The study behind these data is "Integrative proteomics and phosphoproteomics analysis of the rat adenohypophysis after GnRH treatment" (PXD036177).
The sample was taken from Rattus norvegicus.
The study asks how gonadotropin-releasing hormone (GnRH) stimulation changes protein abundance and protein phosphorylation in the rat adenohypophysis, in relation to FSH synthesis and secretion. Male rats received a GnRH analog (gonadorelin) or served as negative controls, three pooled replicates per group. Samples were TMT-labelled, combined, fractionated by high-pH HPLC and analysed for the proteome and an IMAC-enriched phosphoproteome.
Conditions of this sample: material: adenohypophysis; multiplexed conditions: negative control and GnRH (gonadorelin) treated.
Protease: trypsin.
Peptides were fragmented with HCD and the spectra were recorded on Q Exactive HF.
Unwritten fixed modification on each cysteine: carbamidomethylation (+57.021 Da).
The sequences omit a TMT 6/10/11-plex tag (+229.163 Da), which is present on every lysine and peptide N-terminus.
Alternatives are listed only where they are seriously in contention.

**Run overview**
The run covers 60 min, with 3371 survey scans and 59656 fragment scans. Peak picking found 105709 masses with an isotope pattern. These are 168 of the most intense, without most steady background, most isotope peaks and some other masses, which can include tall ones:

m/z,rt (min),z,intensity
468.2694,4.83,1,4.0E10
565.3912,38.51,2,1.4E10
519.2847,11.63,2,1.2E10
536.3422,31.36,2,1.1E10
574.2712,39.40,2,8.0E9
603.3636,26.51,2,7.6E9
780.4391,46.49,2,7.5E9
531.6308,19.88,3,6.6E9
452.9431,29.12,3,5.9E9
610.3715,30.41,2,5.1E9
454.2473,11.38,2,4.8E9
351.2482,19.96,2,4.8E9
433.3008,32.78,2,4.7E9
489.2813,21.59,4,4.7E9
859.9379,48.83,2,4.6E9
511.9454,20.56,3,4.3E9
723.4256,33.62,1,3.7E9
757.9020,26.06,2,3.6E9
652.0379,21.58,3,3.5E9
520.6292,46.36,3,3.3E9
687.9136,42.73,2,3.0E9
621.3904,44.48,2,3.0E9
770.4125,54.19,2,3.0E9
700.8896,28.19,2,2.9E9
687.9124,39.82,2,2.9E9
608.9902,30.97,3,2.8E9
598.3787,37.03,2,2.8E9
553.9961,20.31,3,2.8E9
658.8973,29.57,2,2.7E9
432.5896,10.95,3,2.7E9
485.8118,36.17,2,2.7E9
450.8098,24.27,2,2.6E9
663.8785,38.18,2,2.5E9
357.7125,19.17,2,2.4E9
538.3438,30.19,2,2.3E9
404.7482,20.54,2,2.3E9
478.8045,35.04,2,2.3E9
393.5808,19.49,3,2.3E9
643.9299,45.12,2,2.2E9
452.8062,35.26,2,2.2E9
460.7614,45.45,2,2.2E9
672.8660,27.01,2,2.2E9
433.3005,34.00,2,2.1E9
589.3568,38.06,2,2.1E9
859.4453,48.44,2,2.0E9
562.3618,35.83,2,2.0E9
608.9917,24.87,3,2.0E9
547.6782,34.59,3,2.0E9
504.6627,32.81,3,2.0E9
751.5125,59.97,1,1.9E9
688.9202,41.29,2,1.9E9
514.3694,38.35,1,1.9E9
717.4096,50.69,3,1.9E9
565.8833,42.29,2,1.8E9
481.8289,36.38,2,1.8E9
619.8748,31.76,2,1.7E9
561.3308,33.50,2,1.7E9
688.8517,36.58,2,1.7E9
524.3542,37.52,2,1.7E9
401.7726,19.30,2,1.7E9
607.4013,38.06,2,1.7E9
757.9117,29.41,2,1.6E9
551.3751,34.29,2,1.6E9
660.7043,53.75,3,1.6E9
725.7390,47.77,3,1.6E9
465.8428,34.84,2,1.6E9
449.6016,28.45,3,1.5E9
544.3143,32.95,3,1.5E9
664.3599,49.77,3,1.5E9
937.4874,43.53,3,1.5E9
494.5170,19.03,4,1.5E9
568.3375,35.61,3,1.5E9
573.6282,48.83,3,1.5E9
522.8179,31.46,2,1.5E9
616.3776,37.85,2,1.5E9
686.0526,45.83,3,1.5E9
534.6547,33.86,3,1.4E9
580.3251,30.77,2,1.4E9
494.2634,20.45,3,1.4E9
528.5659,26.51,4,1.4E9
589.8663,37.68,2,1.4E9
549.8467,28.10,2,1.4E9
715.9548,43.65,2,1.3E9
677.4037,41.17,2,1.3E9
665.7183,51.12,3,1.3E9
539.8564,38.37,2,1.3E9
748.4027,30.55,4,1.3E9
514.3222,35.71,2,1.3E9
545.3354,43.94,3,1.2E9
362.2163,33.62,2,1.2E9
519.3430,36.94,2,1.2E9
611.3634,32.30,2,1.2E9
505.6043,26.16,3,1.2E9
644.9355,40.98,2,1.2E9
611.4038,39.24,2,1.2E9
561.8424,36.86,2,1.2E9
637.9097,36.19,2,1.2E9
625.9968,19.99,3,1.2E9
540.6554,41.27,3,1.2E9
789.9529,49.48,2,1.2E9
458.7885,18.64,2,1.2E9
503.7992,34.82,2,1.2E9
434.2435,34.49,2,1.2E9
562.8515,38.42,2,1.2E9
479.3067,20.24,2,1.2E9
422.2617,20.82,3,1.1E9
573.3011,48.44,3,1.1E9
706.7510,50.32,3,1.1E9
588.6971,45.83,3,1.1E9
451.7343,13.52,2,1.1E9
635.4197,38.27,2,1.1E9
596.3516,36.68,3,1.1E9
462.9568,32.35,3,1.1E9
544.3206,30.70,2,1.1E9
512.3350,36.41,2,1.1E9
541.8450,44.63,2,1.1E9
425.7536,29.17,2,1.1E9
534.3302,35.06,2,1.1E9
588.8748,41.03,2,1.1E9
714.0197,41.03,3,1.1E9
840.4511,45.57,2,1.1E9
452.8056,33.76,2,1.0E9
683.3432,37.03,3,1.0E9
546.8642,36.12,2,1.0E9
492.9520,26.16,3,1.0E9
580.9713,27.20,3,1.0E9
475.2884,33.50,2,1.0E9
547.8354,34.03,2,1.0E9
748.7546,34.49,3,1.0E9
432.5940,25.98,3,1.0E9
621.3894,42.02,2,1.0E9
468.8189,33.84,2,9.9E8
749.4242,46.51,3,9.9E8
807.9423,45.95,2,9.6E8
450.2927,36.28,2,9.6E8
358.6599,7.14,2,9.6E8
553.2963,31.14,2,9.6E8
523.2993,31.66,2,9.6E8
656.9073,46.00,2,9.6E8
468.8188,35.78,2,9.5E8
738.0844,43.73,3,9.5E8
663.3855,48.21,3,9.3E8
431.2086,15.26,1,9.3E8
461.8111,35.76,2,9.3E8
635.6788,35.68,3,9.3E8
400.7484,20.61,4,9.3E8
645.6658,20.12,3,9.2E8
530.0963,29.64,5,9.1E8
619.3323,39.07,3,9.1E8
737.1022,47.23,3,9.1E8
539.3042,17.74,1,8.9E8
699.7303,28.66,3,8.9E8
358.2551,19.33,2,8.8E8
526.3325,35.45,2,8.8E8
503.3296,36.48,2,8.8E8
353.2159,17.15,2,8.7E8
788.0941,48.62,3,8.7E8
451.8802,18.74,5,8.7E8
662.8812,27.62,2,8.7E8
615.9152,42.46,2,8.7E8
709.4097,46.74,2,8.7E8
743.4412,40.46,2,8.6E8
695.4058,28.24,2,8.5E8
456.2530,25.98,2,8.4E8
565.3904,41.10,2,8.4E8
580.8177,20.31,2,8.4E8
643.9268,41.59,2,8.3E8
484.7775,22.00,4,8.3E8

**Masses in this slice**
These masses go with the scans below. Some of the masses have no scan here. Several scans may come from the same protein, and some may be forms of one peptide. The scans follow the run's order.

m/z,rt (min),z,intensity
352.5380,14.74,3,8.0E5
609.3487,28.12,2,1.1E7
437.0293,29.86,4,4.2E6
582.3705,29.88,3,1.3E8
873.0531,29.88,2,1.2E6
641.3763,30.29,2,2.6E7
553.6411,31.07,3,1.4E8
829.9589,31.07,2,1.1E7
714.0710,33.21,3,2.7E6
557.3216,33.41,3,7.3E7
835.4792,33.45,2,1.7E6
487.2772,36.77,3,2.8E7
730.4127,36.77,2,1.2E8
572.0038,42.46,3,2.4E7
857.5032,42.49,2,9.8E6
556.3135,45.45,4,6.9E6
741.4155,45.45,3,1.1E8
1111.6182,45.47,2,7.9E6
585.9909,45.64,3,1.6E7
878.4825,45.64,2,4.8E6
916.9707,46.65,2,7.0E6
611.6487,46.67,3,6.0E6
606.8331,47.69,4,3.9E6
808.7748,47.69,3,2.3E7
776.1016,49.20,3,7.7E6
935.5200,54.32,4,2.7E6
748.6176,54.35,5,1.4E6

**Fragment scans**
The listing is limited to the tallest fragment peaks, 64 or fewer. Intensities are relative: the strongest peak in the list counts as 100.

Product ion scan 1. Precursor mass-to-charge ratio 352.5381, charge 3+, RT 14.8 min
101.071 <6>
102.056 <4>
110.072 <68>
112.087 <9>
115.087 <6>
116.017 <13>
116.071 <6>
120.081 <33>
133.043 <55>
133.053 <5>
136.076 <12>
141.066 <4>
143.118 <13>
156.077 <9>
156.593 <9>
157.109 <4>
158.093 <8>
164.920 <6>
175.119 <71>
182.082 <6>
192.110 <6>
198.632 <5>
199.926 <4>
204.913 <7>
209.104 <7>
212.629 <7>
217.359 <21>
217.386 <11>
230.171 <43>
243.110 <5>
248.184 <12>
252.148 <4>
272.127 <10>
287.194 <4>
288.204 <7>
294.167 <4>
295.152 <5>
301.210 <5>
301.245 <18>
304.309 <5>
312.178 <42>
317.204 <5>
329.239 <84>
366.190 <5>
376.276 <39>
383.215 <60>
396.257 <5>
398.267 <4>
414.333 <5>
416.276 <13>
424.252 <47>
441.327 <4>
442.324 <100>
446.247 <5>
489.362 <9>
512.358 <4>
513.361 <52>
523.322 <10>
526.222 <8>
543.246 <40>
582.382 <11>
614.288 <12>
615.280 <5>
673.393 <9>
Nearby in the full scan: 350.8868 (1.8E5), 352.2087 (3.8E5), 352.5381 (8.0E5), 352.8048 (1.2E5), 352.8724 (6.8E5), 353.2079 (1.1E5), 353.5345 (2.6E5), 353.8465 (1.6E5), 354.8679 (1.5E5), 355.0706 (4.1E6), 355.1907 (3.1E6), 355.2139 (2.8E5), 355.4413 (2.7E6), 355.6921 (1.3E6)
Plausible peptides:
1. VLACAHR, 99%
Source protein: Integrin subunit alpha 9 (Itga9, D3ZN51)
Fragment matches: 442.32 is b2; 329.24 is b1; 175.12 is y1; 110.07 is imm(H); 383.22 is y3; 133.04 is imm(C(cam)); 513.36 is b3; 230.17 is cleaved tag; 312.18 is y2; 543.25 is y4; 301.25 is a1; 614.29 is y5; 272.13 is y4++; 156.59 is y2++; 112.09 is imm(R-NH3); 673.39 is b4; 158.09 is y1-NH3; 526.22 is y4-NH3; 209.10 is int(AH); 192.11 is y3++; 414.33 is a2; 366.19 is y3-NH3; 295.15 is y2-NH3; 157.11 is y1-H2O; 294.17 is y2-H2O

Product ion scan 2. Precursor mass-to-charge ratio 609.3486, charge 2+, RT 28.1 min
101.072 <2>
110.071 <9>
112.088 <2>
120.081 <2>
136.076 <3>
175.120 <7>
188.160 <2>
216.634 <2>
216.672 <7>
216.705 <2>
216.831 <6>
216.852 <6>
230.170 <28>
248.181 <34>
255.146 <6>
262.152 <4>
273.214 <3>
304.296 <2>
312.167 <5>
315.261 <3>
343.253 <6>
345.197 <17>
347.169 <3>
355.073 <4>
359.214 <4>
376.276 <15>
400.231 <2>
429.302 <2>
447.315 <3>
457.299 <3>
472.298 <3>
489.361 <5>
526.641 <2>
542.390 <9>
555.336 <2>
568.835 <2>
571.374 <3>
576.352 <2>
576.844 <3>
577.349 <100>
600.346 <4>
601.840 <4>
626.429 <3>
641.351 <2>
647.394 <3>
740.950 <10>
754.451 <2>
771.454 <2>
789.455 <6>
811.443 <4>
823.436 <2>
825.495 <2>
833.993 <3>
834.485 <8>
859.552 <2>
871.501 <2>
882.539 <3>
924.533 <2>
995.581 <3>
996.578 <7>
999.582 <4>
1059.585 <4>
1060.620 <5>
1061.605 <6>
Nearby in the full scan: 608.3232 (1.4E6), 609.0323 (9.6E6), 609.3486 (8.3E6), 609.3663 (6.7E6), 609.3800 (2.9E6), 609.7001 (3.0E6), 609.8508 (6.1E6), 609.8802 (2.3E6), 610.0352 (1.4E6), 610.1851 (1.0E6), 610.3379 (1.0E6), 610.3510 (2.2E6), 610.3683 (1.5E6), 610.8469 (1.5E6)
Plausible peptides:
1. LNIM[Oxidation]TAGPR, 90%
Source protein: Catalase (Cat, P04762)
Fragment matches: 577.35 is prec-CH4SO++; 230.17 is cleaved tag; 542.39 is a3; 175.12 is y1; 343.25 is b1; 255.15 is y2-NH3; 312.17 is y3-NH3; 600.35 is prec-H2O++; 811.44 is y8-CH4SO; 315.26 is a1; 457.30 is b2; 429.30 is a2; 112.09 is imm(R-NH3); 871.50 is b6-H2O; 400.23 is y4

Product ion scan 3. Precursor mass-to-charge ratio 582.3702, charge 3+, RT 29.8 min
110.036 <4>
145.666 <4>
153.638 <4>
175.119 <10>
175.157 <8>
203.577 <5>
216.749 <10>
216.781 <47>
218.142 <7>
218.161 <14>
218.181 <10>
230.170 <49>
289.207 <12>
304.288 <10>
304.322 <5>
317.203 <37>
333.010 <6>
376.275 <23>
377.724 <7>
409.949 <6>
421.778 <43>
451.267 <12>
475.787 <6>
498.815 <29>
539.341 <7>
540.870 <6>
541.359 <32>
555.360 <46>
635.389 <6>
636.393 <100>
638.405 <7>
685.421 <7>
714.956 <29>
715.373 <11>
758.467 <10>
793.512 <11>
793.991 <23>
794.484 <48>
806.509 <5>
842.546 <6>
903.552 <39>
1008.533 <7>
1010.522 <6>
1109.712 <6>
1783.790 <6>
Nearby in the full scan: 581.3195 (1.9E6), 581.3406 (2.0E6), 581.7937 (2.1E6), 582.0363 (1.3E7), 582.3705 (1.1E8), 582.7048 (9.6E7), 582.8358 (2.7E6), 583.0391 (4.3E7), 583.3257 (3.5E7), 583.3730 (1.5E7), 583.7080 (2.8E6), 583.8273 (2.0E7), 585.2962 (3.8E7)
Plausible peptides:
1. SPAKPGIPYK, 99%
Source protein: proton-translocating NAD(P)(+) transhydrogenase (Nnt, A0A8I6A0P0)
Fragment matches: 636.39 is y3; 230.17 is cleaved tag; 555.36 is b7++; 421.78 is b4++; 903.55 is y6; 317.20 is b1; 498.82 is b6++; 714.96 is y9++; 376.28 is y1; 289.21 is a1; 793.51 is int(PAKPGI); 539.34 is y2; 685.42 is b9++; 1109.71 is b7; 842.55 is b4

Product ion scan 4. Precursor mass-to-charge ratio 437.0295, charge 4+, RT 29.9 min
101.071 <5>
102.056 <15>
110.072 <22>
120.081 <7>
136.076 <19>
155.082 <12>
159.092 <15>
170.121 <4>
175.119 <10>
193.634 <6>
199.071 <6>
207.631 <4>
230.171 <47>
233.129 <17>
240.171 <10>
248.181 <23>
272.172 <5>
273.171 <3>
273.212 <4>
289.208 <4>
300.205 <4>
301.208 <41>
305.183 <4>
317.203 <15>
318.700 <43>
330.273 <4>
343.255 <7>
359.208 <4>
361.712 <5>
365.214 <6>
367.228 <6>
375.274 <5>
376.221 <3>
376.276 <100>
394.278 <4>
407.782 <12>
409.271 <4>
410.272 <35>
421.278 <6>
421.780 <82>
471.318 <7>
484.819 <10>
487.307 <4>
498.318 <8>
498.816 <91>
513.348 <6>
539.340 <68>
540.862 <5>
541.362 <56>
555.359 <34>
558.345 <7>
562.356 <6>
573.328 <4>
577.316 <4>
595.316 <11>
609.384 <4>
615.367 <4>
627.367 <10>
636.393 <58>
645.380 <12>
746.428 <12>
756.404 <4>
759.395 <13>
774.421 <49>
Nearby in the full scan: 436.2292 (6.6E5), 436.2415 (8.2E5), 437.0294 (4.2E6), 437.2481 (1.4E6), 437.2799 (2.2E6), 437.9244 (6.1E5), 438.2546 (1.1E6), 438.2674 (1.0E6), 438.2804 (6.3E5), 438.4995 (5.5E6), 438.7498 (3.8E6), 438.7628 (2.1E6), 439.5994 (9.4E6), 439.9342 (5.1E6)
The same neutral mass as scan 3, at another charge and at about the same time. Recurring here: that scan's b1, b4++, b6++, b7++, y1, y2 and y3.
Plausible peptides:
1. SPAKPGIPYK, 99%
Source protein: proton-translocating NAD(P)(+) transhydrogenase (Nnt, A0A8I6A0P0)
Fragment matches: 376.28 is y1; 498.82 is b6++; 421.78 is b4++; 539.34 is y2; 636.39 is y3; 230.17 is cleaved tag; 318.70 is y3++; 555.36 is b7++; 136.08 is imm(Y); 317.20 is b1; 155.08 is int(PG); 289.21 is a1

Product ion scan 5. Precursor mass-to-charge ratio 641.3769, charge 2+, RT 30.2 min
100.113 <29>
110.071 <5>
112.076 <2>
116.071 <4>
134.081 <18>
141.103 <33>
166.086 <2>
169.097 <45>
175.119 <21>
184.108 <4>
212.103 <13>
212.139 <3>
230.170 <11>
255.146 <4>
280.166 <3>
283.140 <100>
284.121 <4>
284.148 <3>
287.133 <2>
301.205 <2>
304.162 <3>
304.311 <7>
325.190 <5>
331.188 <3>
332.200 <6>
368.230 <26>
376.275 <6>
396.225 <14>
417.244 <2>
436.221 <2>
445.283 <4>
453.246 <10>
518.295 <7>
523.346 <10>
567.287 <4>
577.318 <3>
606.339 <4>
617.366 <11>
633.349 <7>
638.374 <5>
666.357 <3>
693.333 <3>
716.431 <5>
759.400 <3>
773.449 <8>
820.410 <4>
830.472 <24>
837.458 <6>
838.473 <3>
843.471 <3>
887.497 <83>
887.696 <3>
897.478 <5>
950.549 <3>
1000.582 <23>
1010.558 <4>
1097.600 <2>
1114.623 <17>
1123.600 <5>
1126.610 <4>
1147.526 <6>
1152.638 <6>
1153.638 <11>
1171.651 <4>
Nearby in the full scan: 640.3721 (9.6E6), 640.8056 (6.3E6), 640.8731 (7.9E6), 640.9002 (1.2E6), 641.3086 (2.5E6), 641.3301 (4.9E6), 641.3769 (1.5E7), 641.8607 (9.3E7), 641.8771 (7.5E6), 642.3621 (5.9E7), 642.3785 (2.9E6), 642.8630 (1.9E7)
Plausible peptides: none found

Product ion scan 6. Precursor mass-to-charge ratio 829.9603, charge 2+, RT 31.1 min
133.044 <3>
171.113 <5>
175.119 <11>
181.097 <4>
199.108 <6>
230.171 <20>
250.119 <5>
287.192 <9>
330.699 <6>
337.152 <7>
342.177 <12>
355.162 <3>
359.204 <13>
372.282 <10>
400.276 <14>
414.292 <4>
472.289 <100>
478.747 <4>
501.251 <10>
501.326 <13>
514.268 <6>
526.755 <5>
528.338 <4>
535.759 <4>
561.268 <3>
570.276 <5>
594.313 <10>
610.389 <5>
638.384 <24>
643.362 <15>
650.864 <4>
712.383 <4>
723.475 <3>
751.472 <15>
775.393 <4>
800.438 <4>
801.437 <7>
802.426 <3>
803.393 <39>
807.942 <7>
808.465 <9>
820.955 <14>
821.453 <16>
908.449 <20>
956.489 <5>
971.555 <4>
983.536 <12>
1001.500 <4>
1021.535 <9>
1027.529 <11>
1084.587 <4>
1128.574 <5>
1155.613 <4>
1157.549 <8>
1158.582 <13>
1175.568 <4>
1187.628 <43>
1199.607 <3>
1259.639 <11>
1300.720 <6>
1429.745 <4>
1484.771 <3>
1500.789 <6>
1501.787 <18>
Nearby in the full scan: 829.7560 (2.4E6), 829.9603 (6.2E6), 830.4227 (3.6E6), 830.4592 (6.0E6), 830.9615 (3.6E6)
Plausible peptides:
1. GITHIGYTDLPSR, 99%
Source protein: proton-translocating NAD(P)(+) transhydrogenase (Nnt, A0A8I6A0P0)
Fragment matches: 472.29 is y4; 1187.63 is b9; 638.38 is b4; 230.17 is cleaved tag; 908.45 is y8; 821.45 is prec-NH3++; 751.47 is b5; 400.28 is b2; 820.96 is prec-H2O++; 359.20 is y3; 501.33 is b3; 1158.58 is y10; 342.18 is y3-NH3; 175.12 is y1; 1259.64 is y11; 594.31 is b9++; 372.28 is a2; 1021.54 is y9; 287.19 is b1; 1300.72 is b10; 610.39 is a4; 171.11 is int(IG); 971.56 is b7; 650.86 is b10++; 723.48 is a5

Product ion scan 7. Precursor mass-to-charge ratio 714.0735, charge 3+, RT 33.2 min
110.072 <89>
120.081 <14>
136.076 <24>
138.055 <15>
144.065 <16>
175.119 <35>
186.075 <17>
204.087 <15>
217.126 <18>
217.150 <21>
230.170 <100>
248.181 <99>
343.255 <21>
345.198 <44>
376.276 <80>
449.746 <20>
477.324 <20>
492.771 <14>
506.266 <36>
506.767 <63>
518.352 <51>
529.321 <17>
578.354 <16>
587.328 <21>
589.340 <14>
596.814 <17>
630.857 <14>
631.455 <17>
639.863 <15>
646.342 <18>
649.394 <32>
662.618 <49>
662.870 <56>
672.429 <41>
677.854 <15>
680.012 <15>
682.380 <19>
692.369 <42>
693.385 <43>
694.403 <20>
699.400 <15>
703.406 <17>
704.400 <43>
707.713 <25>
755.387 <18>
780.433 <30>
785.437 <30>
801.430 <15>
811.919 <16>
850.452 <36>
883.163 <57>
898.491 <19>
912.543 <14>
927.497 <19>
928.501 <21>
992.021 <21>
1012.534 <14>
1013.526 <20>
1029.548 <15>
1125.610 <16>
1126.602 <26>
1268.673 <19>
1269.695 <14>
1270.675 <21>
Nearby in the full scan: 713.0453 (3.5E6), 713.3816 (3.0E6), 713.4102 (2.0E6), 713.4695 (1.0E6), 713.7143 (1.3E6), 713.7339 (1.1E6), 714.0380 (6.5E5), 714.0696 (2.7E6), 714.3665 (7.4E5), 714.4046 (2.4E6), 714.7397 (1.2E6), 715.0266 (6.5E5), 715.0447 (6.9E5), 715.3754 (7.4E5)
Plausible peptides:
1. N[Deamidated]AIHTYVQAGSHIAAK, 25%
Source protein: Catalase (Cat, P04762), if the peptide is right
Fragment matches: 230.17 is cleaved tag; 110.07 is imm(H); 376.28 is y1; 506.77 is b7-NH3++; 518.35 is y3; 345.20 is b1; 136.08 is imm(Y); 898.49 is y15++; 755.39 is b12++; 529.32 is b3; 811.92 is b13++; 677.85 is b11-H2O++; 1029.55 is b7; 912.54 is y7; 1012.53 is b7-NH3

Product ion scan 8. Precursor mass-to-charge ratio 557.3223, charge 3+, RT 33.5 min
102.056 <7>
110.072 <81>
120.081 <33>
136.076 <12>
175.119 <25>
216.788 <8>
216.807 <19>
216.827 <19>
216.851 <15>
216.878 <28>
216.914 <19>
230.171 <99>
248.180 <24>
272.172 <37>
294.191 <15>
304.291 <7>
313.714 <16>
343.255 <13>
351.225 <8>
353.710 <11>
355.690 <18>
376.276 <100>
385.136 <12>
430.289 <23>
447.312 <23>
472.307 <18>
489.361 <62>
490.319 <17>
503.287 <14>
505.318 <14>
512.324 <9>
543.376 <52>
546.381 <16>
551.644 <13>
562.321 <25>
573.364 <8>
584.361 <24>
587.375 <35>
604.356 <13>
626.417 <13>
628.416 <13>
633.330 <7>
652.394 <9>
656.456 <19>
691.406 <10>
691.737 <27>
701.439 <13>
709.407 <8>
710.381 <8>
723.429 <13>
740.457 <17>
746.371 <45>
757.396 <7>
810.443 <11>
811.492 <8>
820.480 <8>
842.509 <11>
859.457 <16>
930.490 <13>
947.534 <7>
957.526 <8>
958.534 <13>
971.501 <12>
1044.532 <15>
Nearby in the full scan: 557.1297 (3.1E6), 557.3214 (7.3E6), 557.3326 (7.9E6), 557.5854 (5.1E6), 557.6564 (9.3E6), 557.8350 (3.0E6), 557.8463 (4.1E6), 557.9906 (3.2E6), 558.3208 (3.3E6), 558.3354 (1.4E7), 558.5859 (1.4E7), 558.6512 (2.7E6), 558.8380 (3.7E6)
Plausible peptides:
1. LCENIANHLK, 99%
Source protein: Catalase (Cat, P04762)
Fragment matches: 376.28 is y1; 230.17 is cleaved tag; 110.07 is imm(H); 489.36 is y2; 746.37 is b4; 740.46 is y4; 313.71 is y3++; 859.46 is b5; 1044.53 is b7; 503.29 is b2; 930.49 is b6; 626.42 is y3; 551.64 is prec-NH3+++; 343.26 is b1; 723.43 is y4-NH3; 811.49 is y5; 102.06 is imm(E)

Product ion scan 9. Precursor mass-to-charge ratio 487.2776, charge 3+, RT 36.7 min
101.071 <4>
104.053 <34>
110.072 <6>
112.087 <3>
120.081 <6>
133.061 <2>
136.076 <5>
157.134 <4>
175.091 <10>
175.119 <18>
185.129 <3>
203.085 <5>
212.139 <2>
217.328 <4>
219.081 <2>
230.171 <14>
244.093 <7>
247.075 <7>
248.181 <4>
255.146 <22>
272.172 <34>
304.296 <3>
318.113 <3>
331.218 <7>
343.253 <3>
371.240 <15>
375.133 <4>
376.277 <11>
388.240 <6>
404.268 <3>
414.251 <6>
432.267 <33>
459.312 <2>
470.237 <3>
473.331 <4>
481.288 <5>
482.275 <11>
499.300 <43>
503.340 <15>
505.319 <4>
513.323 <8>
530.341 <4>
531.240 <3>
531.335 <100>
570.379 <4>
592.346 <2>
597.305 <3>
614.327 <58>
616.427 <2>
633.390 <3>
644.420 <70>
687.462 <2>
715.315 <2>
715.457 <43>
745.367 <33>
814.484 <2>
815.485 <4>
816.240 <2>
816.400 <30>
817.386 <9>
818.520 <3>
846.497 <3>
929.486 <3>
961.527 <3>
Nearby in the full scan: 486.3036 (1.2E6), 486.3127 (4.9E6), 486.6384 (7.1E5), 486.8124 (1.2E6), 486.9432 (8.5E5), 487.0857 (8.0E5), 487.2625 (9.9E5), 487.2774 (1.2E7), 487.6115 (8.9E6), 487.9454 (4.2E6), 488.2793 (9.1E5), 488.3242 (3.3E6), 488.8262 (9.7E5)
Plausible peptides:
1. TTVLAMDQVPR, 99%
Source protein: proton-translocating NAD(P)(+) transhydrogenase (Nnt, A0A8I6A0P0)
Fragment matches: 531.34 is b3; 644.42 is b4; 614.33 is y5; 499.30 is y4; 715.46 is b5; 104.05 is imm(M); 272.17 is y2; 745.37 is y6; 432.27 is b2; 816.40 is y7; 255.15 is y2-NH3; 175.12 is y1; 503.34 is a3; 371.24 is y3; 230.17 is cleaved tag; 482.28 is y4-NH3; 175.09 is int(AM-CO); 513.32 is b3-H2O; 244.09 is int(DQ); 247.08 is int(MD); 331.22 is b1; 481.29 is y4-H2O; 203.09 is int(AM); 157.13 is int(LA-CO); 375.13 is int(MDQ); 101.07 is imm(Q); 318.11 is int(AMD); 929.49 is y8; 846.50 is b6; 185.13 is int(LA); 404.27 is a2; 961.53 is b7; 112.09 is imm(R-NH3); 597.31 is y5-NH3; 616.43 is a4; 687.46 is a5; 219.08 is int(MD-CO)

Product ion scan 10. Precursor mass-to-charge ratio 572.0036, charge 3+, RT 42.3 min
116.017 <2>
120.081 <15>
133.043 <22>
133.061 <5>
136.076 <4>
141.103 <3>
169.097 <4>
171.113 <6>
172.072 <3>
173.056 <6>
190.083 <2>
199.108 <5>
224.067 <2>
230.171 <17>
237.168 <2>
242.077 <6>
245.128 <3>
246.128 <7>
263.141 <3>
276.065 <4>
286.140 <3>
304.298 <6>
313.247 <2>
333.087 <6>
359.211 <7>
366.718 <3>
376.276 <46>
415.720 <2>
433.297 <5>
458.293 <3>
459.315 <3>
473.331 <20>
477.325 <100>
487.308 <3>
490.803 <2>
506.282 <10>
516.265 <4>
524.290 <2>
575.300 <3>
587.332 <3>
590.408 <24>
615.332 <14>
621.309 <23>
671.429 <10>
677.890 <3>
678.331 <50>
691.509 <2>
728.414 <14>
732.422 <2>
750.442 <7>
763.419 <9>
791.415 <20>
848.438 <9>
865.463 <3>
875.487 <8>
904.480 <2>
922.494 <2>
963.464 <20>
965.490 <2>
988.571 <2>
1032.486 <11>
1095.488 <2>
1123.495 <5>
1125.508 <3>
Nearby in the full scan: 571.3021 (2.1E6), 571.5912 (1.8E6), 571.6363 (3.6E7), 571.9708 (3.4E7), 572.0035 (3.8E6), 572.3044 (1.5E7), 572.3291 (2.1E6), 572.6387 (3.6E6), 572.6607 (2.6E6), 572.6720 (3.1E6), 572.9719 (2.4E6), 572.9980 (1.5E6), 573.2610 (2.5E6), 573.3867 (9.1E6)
Plausible peptides:
1. DGNVIFPAPTPK, 99%
Source protein: proton-translocating NAD(P)(+) transhydrogenase (Nnt, A0A8I6A0P0)
Fragment matches: 376.28 is y1; 473.33 is y2; 230.17 is cleaved tag; 120.08 is imm(F); 728.41 is b5; 615.33 is b4; 671.43 is y4; 875.49 is b6; 516.27 is b3; 587.33 is a4; 237.17 is y2++

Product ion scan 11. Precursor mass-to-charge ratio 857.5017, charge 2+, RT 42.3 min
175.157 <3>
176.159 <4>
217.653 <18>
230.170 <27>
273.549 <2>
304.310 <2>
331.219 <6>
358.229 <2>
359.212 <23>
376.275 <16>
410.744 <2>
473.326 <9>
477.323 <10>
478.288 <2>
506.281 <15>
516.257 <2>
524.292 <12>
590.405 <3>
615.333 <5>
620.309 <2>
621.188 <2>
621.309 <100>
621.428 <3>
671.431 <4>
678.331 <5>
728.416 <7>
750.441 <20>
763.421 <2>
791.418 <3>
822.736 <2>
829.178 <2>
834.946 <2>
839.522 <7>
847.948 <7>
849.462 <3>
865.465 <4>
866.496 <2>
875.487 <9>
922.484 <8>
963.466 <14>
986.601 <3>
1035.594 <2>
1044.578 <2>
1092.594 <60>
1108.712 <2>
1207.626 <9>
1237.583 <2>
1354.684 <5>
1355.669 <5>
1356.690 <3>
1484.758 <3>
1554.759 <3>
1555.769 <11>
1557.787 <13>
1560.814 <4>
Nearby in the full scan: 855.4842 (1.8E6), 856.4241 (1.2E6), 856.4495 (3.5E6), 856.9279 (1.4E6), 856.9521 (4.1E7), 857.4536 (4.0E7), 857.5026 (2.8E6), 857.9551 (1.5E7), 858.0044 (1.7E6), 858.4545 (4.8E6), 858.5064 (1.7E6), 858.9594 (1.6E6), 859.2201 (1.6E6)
Same neutral mass as scan 10, in a different charge state and at about the same time. The peaks in common include that scan's b3, b4, b5, b6, y1, y2 and y4.
Plausible peptides:
1. DGNVIFPAPTPK, 90%
Source protein: proton-translocating NAD(P)(+) transhydrogenase (Nnt, A0A8I6A0P0)
Fragment matches: 230.17 is cleaved tag; 376.28 is y1; 473.33 is y2; 875.49 is b6; 728.42 is b5; 839.52 is y6; 615.33 is b4; 671.43 is y4; 986.60 is y7; 516.26 is b3

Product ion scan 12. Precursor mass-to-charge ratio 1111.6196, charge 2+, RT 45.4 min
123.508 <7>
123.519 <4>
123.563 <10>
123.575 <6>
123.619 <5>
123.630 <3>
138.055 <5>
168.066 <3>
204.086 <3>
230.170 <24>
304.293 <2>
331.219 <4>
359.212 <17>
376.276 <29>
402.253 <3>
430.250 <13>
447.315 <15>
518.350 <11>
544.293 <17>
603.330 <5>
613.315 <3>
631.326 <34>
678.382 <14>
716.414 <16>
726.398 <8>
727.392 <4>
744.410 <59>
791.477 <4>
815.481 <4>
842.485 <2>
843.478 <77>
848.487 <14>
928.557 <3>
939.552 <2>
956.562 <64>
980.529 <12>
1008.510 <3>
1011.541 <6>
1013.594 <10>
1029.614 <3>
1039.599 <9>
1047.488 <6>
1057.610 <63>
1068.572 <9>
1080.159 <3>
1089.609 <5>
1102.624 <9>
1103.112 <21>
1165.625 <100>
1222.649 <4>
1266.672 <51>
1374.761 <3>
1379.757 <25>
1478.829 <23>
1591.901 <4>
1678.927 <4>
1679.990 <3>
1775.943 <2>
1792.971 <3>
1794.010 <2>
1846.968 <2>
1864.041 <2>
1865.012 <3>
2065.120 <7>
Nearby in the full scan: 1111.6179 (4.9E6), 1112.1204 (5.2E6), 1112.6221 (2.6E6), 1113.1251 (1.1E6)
Plausible peptides:
1. EANSIVITPGYGLCAAK, 99%
Source protein: proton-translocating NAD(P)(+) transhydrogenase (Nnt, A0A8I6A0P0)
Fragment matches: 1165.63 is y9; 843.48 is b6; 956.56 is b7; 1057.61 is b8; 744.41 is b5; 1266.67 is y10; 631.33 is b4; 376.28 is y1; 1379.76 is y11; 230.17 is cleaved tag; 1478.83 is y12; 1103.11 is prec-NH3++; 359.21 is b1; 544.29 is b3; 716.41 is a5; 447.32 is y2; 678.38 is y4; 848.49 is y6; 430.25 is b2; 518.35 is y3; 1068.57 is y8; 1039.60 is b8-H2O; 726.40 is b5-H2O; 603.33 is a4; 1591.90 is y13; 331.22 is a1; 1678.93 is y14; 815.48 is a6; 402.25 is a2; 1792.97 is y15; 613.32 is b4-H2O; 1029.61 is a8; 1846.97 is b16

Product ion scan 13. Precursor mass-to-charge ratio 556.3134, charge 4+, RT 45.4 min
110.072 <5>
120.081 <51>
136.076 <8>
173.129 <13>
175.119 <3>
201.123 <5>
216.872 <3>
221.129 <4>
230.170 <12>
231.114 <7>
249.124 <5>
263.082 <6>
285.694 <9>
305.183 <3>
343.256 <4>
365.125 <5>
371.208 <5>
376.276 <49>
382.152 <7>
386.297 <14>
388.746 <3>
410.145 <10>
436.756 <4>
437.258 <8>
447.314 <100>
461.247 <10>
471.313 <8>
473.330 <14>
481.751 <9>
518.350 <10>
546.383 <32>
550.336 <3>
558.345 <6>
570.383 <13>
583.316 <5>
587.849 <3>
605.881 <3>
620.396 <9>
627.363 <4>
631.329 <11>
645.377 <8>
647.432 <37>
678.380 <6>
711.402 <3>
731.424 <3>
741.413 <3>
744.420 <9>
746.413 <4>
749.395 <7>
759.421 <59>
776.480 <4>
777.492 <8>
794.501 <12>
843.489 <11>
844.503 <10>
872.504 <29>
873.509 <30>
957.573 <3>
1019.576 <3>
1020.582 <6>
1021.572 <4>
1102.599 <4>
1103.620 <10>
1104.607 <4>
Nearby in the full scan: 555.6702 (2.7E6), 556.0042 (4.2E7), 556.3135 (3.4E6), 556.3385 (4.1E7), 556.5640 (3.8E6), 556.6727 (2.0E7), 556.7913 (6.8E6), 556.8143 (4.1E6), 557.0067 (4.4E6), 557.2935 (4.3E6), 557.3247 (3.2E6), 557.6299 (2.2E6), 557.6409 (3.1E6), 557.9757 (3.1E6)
Same neutral mass as scan 12, in a different charge state and at about the same time. The peaks in common include that scan's b4, b6, y1, y2, y3 and y4.
Plausible peptides:
1. EANSIVITPGYGLCAAK, 99%
Source protein: proton-translocating NAD(P)(+) transhydrogenase (Nnt, A0A8I6A0P0)
Fragment matches: 447.31 is y2; 376.28 is y1; 230.17 is cleaved tag; 843.49 is b6; 631.33 is b4; 518.35 is y3; 136.08 is imm(Y); 678.38 is y4; 583.32 is y9++; 741.41 is prec+++

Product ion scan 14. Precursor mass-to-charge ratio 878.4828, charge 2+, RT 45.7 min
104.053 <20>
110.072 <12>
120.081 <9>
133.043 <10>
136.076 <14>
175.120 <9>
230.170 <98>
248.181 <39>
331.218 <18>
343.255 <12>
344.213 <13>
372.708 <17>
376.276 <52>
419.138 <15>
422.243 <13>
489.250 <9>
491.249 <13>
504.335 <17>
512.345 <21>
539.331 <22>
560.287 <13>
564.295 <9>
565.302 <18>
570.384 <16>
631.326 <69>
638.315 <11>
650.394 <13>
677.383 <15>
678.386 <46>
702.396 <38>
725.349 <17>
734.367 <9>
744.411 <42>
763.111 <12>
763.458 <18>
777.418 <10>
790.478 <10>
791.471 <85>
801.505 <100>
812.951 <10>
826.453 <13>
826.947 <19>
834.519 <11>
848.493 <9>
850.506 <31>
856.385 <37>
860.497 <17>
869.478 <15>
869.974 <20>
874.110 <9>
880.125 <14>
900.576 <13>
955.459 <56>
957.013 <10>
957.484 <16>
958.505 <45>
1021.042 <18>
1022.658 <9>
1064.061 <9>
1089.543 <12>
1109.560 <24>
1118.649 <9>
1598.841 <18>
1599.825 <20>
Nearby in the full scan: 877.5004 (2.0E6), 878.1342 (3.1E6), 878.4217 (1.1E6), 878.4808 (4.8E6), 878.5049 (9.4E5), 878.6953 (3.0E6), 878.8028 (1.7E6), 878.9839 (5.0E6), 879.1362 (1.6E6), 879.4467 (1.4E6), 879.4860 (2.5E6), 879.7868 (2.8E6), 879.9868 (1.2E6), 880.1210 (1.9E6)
Plausible peptides:
1. TCFSMVPSLQK, 99%
Source protein: Isochorismatase domain containing 2A (Isoc2a, A0A8I6GL72)
Fragment matches: 801.51 is y5; 230.17 is cleaved tag; 955.46 is b6; 376.28 is y1; 856.39 is b5; 869.97 is prec-NH3++; 104.05 is imm(M); 331.22 is b1; 504.34 is y2; 725.35 is b4; 869.48 is prec-H2O++; 491.25 is b2; 900.58 is y6; 638.32 is b3; 133.04 is imm(C(cam)); 1118.65 is y8; 120.08 is imm(F)

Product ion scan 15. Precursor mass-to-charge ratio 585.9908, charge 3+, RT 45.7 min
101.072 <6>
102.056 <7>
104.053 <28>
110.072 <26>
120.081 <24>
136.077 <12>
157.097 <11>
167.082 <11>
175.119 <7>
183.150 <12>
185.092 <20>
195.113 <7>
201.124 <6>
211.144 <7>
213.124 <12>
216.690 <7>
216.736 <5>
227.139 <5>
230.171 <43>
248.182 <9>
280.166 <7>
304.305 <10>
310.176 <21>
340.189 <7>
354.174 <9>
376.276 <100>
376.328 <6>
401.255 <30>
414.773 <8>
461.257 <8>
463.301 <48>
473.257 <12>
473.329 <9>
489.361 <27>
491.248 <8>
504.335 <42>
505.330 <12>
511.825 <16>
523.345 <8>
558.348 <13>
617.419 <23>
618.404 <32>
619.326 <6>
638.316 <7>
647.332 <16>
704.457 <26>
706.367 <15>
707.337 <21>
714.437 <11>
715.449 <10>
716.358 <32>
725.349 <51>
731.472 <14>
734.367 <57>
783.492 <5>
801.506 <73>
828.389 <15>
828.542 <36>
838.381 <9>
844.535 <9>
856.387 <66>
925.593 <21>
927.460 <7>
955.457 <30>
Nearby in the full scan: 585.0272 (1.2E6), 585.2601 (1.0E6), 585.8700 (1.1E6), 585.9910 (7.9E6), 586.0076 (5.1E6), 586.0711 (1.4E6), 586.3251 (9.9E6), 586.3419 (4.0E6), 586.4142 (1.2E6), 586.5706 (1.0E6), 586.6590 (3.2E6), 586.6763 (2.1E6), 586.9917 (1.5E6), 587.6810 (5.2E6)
Same neutral mass as scan 14, in a different charge state and at about the same time. Shared peaks include scan 14's b2, b3, b4, b5, b6, y1, y2 and y5.
Plausible peptides:
1. TCFSMVPSLQK, 99%
Source protein: Isochorismatase domain containing 2A (Isoc2a, A0A8I6GL72)
Fragment matches: 376.28 is y1; 801.51 is y5; 856.39 is b5; 725.35 is b4; 230.17 is cleaved tag; 504.34 is y2; 401.26 is y5++; 955.46 is b6; 104.05 is imm(M); 704.46 is y4; 120.08 is imm(F); 617.42 is y3; 707.34 is b4-H2O; 185.09 is int(PS); 167.08 is int(PS-H2O); 157.10 is int(PS-CO); 838.38 is b5-H2O; 491.25 is b2; 638.32 is b3; 927.46 is a6; 201.12 is int(SL); 101.07 is imm(Q); 783.49 is y5-H2O
Probable co-eluting peptide: GSSWSPPPIEIK [z=3] - 461.26 is b3; 489.36 is y2; 618.40 is y3; 647.33 is b4; 734.37 is b5; 828.54 is y5; 925.59 is y6

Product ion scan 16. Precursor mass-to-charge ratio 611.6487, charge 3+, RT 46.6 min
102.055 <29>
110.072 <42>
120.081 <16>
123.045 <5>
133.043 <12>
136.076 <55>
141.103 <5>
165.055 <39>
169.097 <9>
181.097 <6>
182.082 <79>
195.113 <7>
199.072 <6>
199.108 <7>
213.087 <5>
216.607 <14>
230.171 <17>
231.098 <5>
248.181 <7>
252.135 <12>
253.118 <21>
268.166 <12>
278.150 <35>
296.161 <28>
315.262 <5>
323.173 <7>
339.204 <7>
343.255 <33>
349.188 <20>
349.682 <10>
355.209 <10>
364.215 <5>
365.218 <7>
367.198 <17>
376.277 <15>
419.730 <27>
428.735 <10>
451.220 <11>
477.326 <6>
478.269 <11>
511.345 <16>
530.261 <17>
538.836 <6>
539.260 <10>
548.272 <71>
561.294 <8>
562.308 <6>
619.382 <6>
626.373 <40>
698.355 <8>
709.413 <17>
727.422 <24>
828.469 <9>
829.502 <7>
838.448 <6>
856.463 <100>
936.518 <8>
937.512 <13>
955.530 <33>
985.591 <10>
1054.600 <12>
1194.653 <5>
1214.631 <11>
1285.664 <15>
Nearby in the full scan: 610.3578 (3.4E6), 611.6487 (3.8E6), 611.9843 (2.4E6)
Plausible peptides:
1. LPADTEVVCAPPTAY, 99%
Source protein: Triosephosphate isomerase (Tpi1, P48500)
Fragment matches: 856.46 is b6; 182.08 is y1; 548.27 is y5; 136.08 is imm(Y); 626.37 is b4; 278.15 is int(PPT-H2O); 955.53 is b7; 343.26 is b1; 102.06 is imm(E); 296.16 is int(PPT); 727.42 is b5; 253.12 is y2; 367.20 is int(APPT); 230.17 is cleaved tag; 530.26 is y5-H2O; 709.41 is b5-H2O; 511.35 is b3; 1285.66 is b10; 937.51 is b7-H2O; 1054.60 is b8; 133.04 is imm(C(cam)); 1214.63 is b9; 451.22 is y4; 169.10 is int(PA); 828.47 is a6; 195.11 is int(PP); 199.11 is int(PT); 181.10 is int(PT-H2O); 838.45 is b6-H2O; 315.26 is a1; 141.10 is int(PA-CO); 213.09 is int(TE-H2O); 231.10 is int(TE)

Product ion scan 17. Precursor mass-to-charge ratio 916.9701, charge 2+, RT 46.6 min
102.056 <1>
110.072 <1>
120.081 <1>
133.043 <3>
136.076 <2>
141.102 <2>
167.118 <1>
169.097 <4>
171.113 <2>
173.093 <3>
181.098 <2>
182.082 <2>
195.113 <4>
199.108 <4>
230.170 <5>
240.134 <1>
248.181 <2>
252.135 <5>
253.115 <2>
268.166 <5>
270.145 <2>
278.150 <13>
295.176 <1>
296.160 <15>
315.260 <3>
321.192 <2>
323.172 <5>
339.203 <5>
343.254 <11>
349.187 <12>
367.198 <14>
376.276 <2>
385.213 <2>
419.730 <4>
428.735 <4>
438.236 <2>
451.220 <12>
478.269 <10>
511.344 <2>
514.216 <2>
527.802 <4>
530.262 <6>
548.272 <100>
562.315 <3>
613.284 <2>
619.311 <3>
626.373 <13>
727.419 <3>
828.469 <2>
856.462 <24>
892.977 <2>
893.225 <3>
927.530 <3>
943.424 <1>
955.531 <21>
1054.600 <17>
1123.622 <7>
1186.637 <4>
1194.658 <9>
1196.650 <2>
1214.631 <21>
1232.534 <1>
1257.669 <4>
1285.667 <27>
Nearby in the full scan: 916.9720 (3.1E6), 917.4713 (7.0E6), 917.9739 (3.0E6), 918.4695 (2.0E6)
Same neutral mass as scan 16, in a different charge state and at about the same time. The peaks in common include scan 16's b6, b7, b8, b9, b10, y1, y4 and y5.
Plausible peptides:
1. LPADTEVVCAPPTAY, 99%
Source protein: Triosephosphate isomerase (Tpi1, P48500)
Fragment matches: 548.27 is y5; 1285.67 is b10; 856.46 is b6; 955.53 is b7; 1214.63 is b9; 1054.60 is b8; 296.16 is int(PPT); 367.20 is int(APPT); 626.37 is b4; 278.15 is int(PPT-H2O); 451.22 is y4; 343.25 is b1; 530.26 is y5-H2O; 252.14 is int(PTA-H2O); 230.17 is cleaved tag; 1186.64 is a9; 199.11 is int(PT); 195.11 is int(PP); 169.10 is int(PA); 1257.67 is a10; 133.04 is imm(C(cam)); 727.42 is b5; 619.31 is y6; 927.53 is a7; 173.09 is int(TA); 315.26 is a1; 182.08 is y1; 270.15 is int(PTA); 613.28 is int(PADTEV); 136.08 is imm(Y); 514.22 is int(PADTE); 141.10 is int(PA-CO); 511.34 is b3; 181.10 is int(PT-H2O); 171.11 is int(PT-CO); 828.47 is a6; 167.12 is int(PP-CO); 102.06 is imm(E)

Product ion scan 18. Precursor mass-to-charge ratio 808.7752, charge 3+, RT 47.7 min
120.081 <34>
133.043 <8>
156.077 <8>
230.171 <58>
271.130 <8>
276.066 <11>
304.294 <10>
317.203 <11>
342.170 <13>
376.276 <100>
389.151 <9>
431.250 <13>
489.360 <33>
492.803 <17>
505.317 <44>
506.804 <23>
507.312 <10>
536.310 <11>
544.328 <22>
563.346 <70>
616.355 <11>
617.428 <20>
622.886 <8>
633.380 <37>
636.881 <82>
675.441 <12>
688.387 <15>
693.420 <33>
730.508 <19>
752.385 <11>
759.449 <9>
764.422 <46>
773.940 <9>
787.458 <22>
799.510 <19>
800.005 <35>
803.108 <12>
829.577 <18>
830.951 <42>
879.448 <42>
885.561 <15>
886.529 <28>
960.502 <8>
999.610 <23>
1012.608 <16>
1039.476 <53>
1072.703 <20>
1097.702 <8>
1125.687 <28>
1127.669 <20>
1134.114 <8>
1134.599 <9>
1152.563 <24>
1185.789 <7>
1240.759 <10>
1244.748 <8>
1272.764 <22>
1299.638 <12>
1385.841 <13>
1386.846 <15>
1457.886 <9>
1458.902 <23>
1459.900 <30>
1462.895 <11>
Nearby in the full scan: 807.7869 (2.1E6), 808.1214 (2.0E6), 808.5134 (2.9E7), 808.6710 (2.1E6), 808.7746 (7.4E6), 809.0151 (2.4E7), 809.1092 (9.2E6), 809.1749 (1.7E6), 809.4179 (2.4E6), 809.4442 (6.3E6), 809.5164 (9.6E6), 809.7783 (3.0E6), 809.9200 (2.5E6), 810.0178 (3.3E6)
Plausible peptides:
1. IRPESSILFLCDMQEK, 99%
Source protein: Isochorismatase domain containing 2A (Isoc2a, A0A8I6GL72)
Fragment matches: 376.28 is y1; 636.88 is b9++; 563.35 is b8++; 230.17 is cleaved tag; 1039.48 is y6; 764.42 is y4; 505.32 is y2; 879.45 is y5; 830.95 is b12++; 633.38 is y3; 120.08 is imm(F); 693.42 is b10++; 1125.69 is b8; 1152.56 is y7; 506.80 is b7++; 1272.76 is b9; 1012.61 is b7; 1386.85 is b10 isotope; 1385.84 is b10; 803.11 is prec-NH3+++; 1299.64 is y8; 276.07 is int(CD); 616.36 is y3-NH3; 389.15 is int(LCD); 133.04 is imm(C(cam)); 960.50 is b14++

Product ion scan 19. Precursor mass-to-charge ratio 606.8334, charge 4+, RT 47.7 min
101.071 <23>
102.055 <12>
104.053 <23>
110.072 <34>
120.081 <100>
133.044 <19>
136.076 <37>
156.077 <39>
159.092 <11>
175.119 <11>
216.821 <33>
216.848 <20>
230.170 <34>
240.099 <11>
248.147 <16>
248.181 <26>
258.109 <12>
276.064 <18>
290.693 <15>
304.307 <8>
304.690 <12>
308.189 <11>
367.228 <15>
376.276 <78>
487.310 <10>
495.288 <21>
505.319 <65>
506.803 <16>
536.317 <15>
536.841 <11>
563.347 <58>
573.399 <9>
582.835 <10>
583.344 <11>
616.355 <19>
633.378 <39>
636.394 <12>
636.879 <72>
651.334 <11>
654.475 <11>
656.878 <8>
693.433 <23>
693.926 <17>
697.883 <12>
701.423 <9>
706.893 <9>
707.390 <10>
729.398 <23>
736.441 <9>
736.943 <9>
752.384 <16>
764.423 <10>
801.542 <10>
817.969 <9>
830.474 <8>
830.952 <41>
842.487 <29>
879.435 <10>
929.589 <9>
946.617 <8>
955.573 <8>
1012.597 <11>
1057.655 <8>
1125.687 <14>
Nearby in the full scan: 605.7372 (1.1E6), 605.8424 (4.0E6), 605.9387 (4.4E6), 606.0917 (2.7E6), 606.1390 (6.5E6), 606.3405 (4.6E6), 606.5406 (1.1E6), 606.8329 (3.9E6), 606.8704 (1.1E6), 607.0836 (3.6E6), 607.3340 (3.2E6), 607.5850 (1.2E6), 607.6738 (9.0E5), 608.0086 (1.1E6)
Same neutral mass as scan 18, in a different charge state and at about the same time. The peaks in common include that scan's b8++, b9++, b12++, y1, y2, y3, y4 and y5.
Plausible peptides:
1. IRPESSILFLCDMQEK, 99%
Source protein: Isochorismatase domain containing 2A (Isoc2a, A0A8I6GL72)
Fragment matches: 120.08 is imm(F); 376.28 is y1; 636.88 is b9++; 505.32 is y2; 563.35 is b8++; 830.95 is b12++; 633.38 is y3; 230.17 is cleaved tag; 104.05 is imm(M); 101.07 is imm(Q); 133.04 is imm(C(cam)); 616.36 is y3-NH3; 276.06 is int(CD); 506.80 is b7++; 1125.69 is b8; 258.11 is int(QE); 102.06 is imm(E); 240.10 is int(QE-H2O); 308.19 is y3-H2O++; 1012.60 is b7; 764.42 is y4; 487.31 is y2-H2O; 879.44 is y5

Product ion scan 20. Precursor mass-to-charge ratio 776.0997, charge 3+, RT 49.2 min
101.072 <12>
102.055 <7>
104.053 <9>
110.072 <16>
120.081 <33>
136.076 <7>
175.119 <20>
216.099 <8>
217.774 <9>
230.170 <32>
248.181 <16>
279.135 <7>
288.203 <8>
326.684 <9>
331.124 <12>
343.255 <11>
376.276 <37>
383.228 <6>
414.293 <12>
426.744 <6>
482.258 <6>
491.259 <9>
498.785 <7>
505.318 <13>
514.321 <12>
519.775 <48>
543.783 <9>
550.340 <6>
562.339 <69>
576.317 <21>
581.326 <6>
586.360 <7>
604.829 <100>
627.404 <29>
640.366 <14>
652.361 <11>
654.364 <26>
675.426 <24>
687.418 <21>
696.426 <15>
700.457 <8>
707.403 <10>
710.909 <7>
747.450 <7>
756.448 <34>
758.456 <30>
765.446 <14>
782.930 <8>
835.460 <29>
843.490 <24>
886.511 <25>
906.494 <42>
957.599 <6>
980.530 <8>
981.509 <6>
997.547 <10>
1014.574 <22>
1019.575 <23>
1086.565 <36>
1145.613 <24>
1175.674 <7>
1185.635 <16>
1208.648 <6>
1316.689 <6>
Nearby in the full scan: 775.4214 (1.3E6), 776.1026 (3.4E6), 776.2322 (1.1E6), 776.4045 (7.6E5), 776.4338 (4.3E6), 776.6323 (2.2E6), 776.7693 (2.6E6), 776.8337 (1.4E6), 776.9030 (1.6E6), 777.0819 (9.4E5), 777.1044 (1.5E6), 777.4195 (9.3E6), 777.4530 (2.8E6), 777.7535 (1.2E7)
Plausible peptides:
1. VN[Deamidated]HALSEGLGVIACIGEK, 95%
Source protein: Triosephosphate isomerase (Tpi1, P48500)
Fragment matches: 604.83 is b10++; 562.34 is y3; 519.78 is b8++; 906.49 is y6; 376.28 is y1; 230.17 is cleaved tag; 835.46 is y5; 654.36 is b11++; 675.43 is y4; 1019.58 is y7; 576.32 is b9++; 110.07 is imm(H); 765.45 is b5; 505.32 is y2; 652.36 is b4; 326.68 is b4++; 491.26 is b7++; 710.91 is b12++; 102.06 is imm(E); 1175.67 is y9; 981.51 is b7; 426.74 is b6++; 581.33 is b3; 482.26 is b7-H2O++; 383.23 is b5++; 1208.65 is b10

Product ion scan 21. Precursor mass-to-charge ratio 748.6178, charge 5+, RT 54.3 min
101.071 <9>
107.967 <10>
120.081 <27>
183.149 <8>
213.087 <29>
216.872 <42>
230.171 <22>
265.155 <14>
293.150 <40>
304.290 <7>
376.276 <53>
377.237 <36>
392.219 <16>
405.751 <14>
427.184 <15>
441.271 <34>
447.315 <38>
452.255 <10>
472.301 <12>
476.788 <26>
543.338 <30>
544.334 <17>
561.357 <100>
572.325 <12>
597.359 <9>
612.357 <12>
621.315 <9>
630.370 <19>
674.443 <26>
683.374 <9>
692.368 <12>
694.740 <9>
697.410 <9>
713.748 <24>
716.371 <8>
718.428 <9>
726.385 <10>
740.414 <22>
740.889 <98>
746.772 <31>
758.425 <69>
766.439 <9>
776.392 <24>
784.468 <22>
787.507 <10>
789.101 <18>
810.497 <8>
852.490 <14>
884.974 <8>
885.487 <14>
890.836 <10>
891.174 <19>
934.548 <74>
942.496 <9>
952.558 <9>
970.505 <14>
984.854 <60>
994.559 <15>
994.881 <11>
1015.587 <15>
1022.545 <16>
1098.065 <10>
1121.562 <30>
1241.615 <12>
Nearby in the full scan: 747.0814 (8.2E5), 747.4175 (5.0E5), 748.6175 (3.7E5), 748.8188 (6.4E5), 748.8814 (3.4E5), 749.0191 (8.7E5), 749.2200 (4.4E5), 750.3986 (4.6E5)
Plausible peptides:
1. ELASQPDVDGFLVGGASLKPEFVDIINAK + a sodium ion in place of a proton (+21.982 Da) (site open), 90%
Source protein: Triosephosphate isomerase (Tpi1, P48500)
Fragment matches: 561.36 is y3; 758.43 is b5; 376.28 is y1; 447.32 is y2; 441.27 is int(VDII); 746.77 is y17+++; 543.34 is b3; 213.09 is int(PD); 120.08 is imm(F); 674.44 is y4; 713.75 is y16+++; 230.17 is cleaved tag; 740.41 is b5-H2O; 784.47 is y18+++; 630.37 is b4; 891.17 is y21+++ isotope; 544.33 is y3-NH3; 994.56 is y24+++; 427.18 is int(PDVD); 970.51 is b7; 852.49 is y20+++; 472.30 is b2; 612.36 is b4-H2O; 1241.62 is b10; 890.84 is y21+++; 101.07 is imm(Q); 694.74 is y15+++

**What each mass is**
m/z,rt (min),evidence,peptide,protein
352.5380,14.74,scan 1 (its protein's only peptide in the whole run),VLACAHR,Itga9 (rests on one peptide)
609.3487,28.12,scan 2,LNIM[Oxidation]TAGPR,Cat
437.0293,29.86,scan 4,SPAKPGIPYK,Nnt
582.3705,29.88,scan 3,SPAKPGIPYK,Nnt
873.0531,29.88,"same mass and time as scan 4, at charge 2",SPAKPGIPYK,Nnt
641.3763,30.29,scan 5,unknown,-
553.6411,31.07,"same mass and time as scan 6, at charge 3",GITHIGYTDLPSR,Nnt
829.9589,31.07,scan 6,GITHIGYTDLPSR,Nnt
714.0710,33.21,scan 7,N[Deamidated]AIHTYVQAGSHIAAK (only a guess),"Cat, if the peptide is right"
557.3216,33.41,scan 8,LCENIANHLK,Cat
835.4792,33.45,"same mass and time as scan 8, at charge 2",LCENIANHLK,Cat
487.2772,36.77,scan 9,TTVLAMDQVPR,Nnt
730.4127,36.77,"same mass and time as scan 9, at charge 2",TTVLAMDQVPR,Nnt
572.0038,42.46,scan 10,DGNVIFPAPTPK,Nnt
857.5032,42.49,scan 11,DGNVIFPAPTPK,Nnt
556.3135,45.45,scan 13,EANSIVITPGYGLCAAK,Nnt
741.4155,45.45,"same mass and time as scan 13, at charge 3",EANSIVITPGYGLCAAK,Nnt
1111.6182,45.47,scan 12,EANSIVITPGYGLCAAK,Nnt
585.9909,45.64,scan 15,TCFSMVPSLQK,Isoc2a
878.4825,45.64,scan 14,TCFSMVPSLQK,Isoc2a
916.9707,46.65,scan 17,LPADTEVVCAPPTAY,Tpi1
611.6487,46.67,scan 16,LPADTEVVCAPPTAY,Tpi1
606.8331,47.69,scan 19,IRPESSILFLCDMQEK,Isoc2a
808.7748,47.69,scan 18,IRPESSILFLCDMQEK,Isoc2a
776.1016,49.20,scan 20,VN[Deamidated]HALSEGLGVIACIGEK,Tpi1
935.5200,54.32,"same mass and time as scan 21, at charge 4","ELASQPDVDGFLVGGASLKPEFVDIINAK plus a sodium ion in place of a proton (+21.982 Da), site not determined",Tpi1
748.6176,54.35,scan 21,ELASQPDVDGFLVGGASLKPEFVDIINAK with a sodium ion in place of a proton (+21.982 Da) (unlocalised),Tpi1

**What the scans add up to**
- Scans 2 and 8: 2 peptides of Catalase (Cat, P04762). These scans cover residues 39-47 and 459-468 of its 527 residues. Scan 7 may belong here too.
- Scans 3, 4, 6, 9, 10, 11, 12 and 13: 5 peptides of proton-translocating NAD(P)(+) transhydrogenase (Nnt, A0A8I6A0P0). These scans cover residues 101-110, 227-237, 422-434, 486-497 and 978-994 of its 1141 residues.
- Scans 14, 15, 18 and 19: 2 peptides of Isochorismatase domain containing 2A (Isoc2a, A0A8I6GL72). These scans cover residues 11-26 and 83-93 of its 214 residues.
- Scans 16, 17, 20 and 21: 3 peptides of Triosephosphate isomerase (Tpi1, P48500). These scans cover residues 34-48, 114-131 and 220-248 of its 249 residues.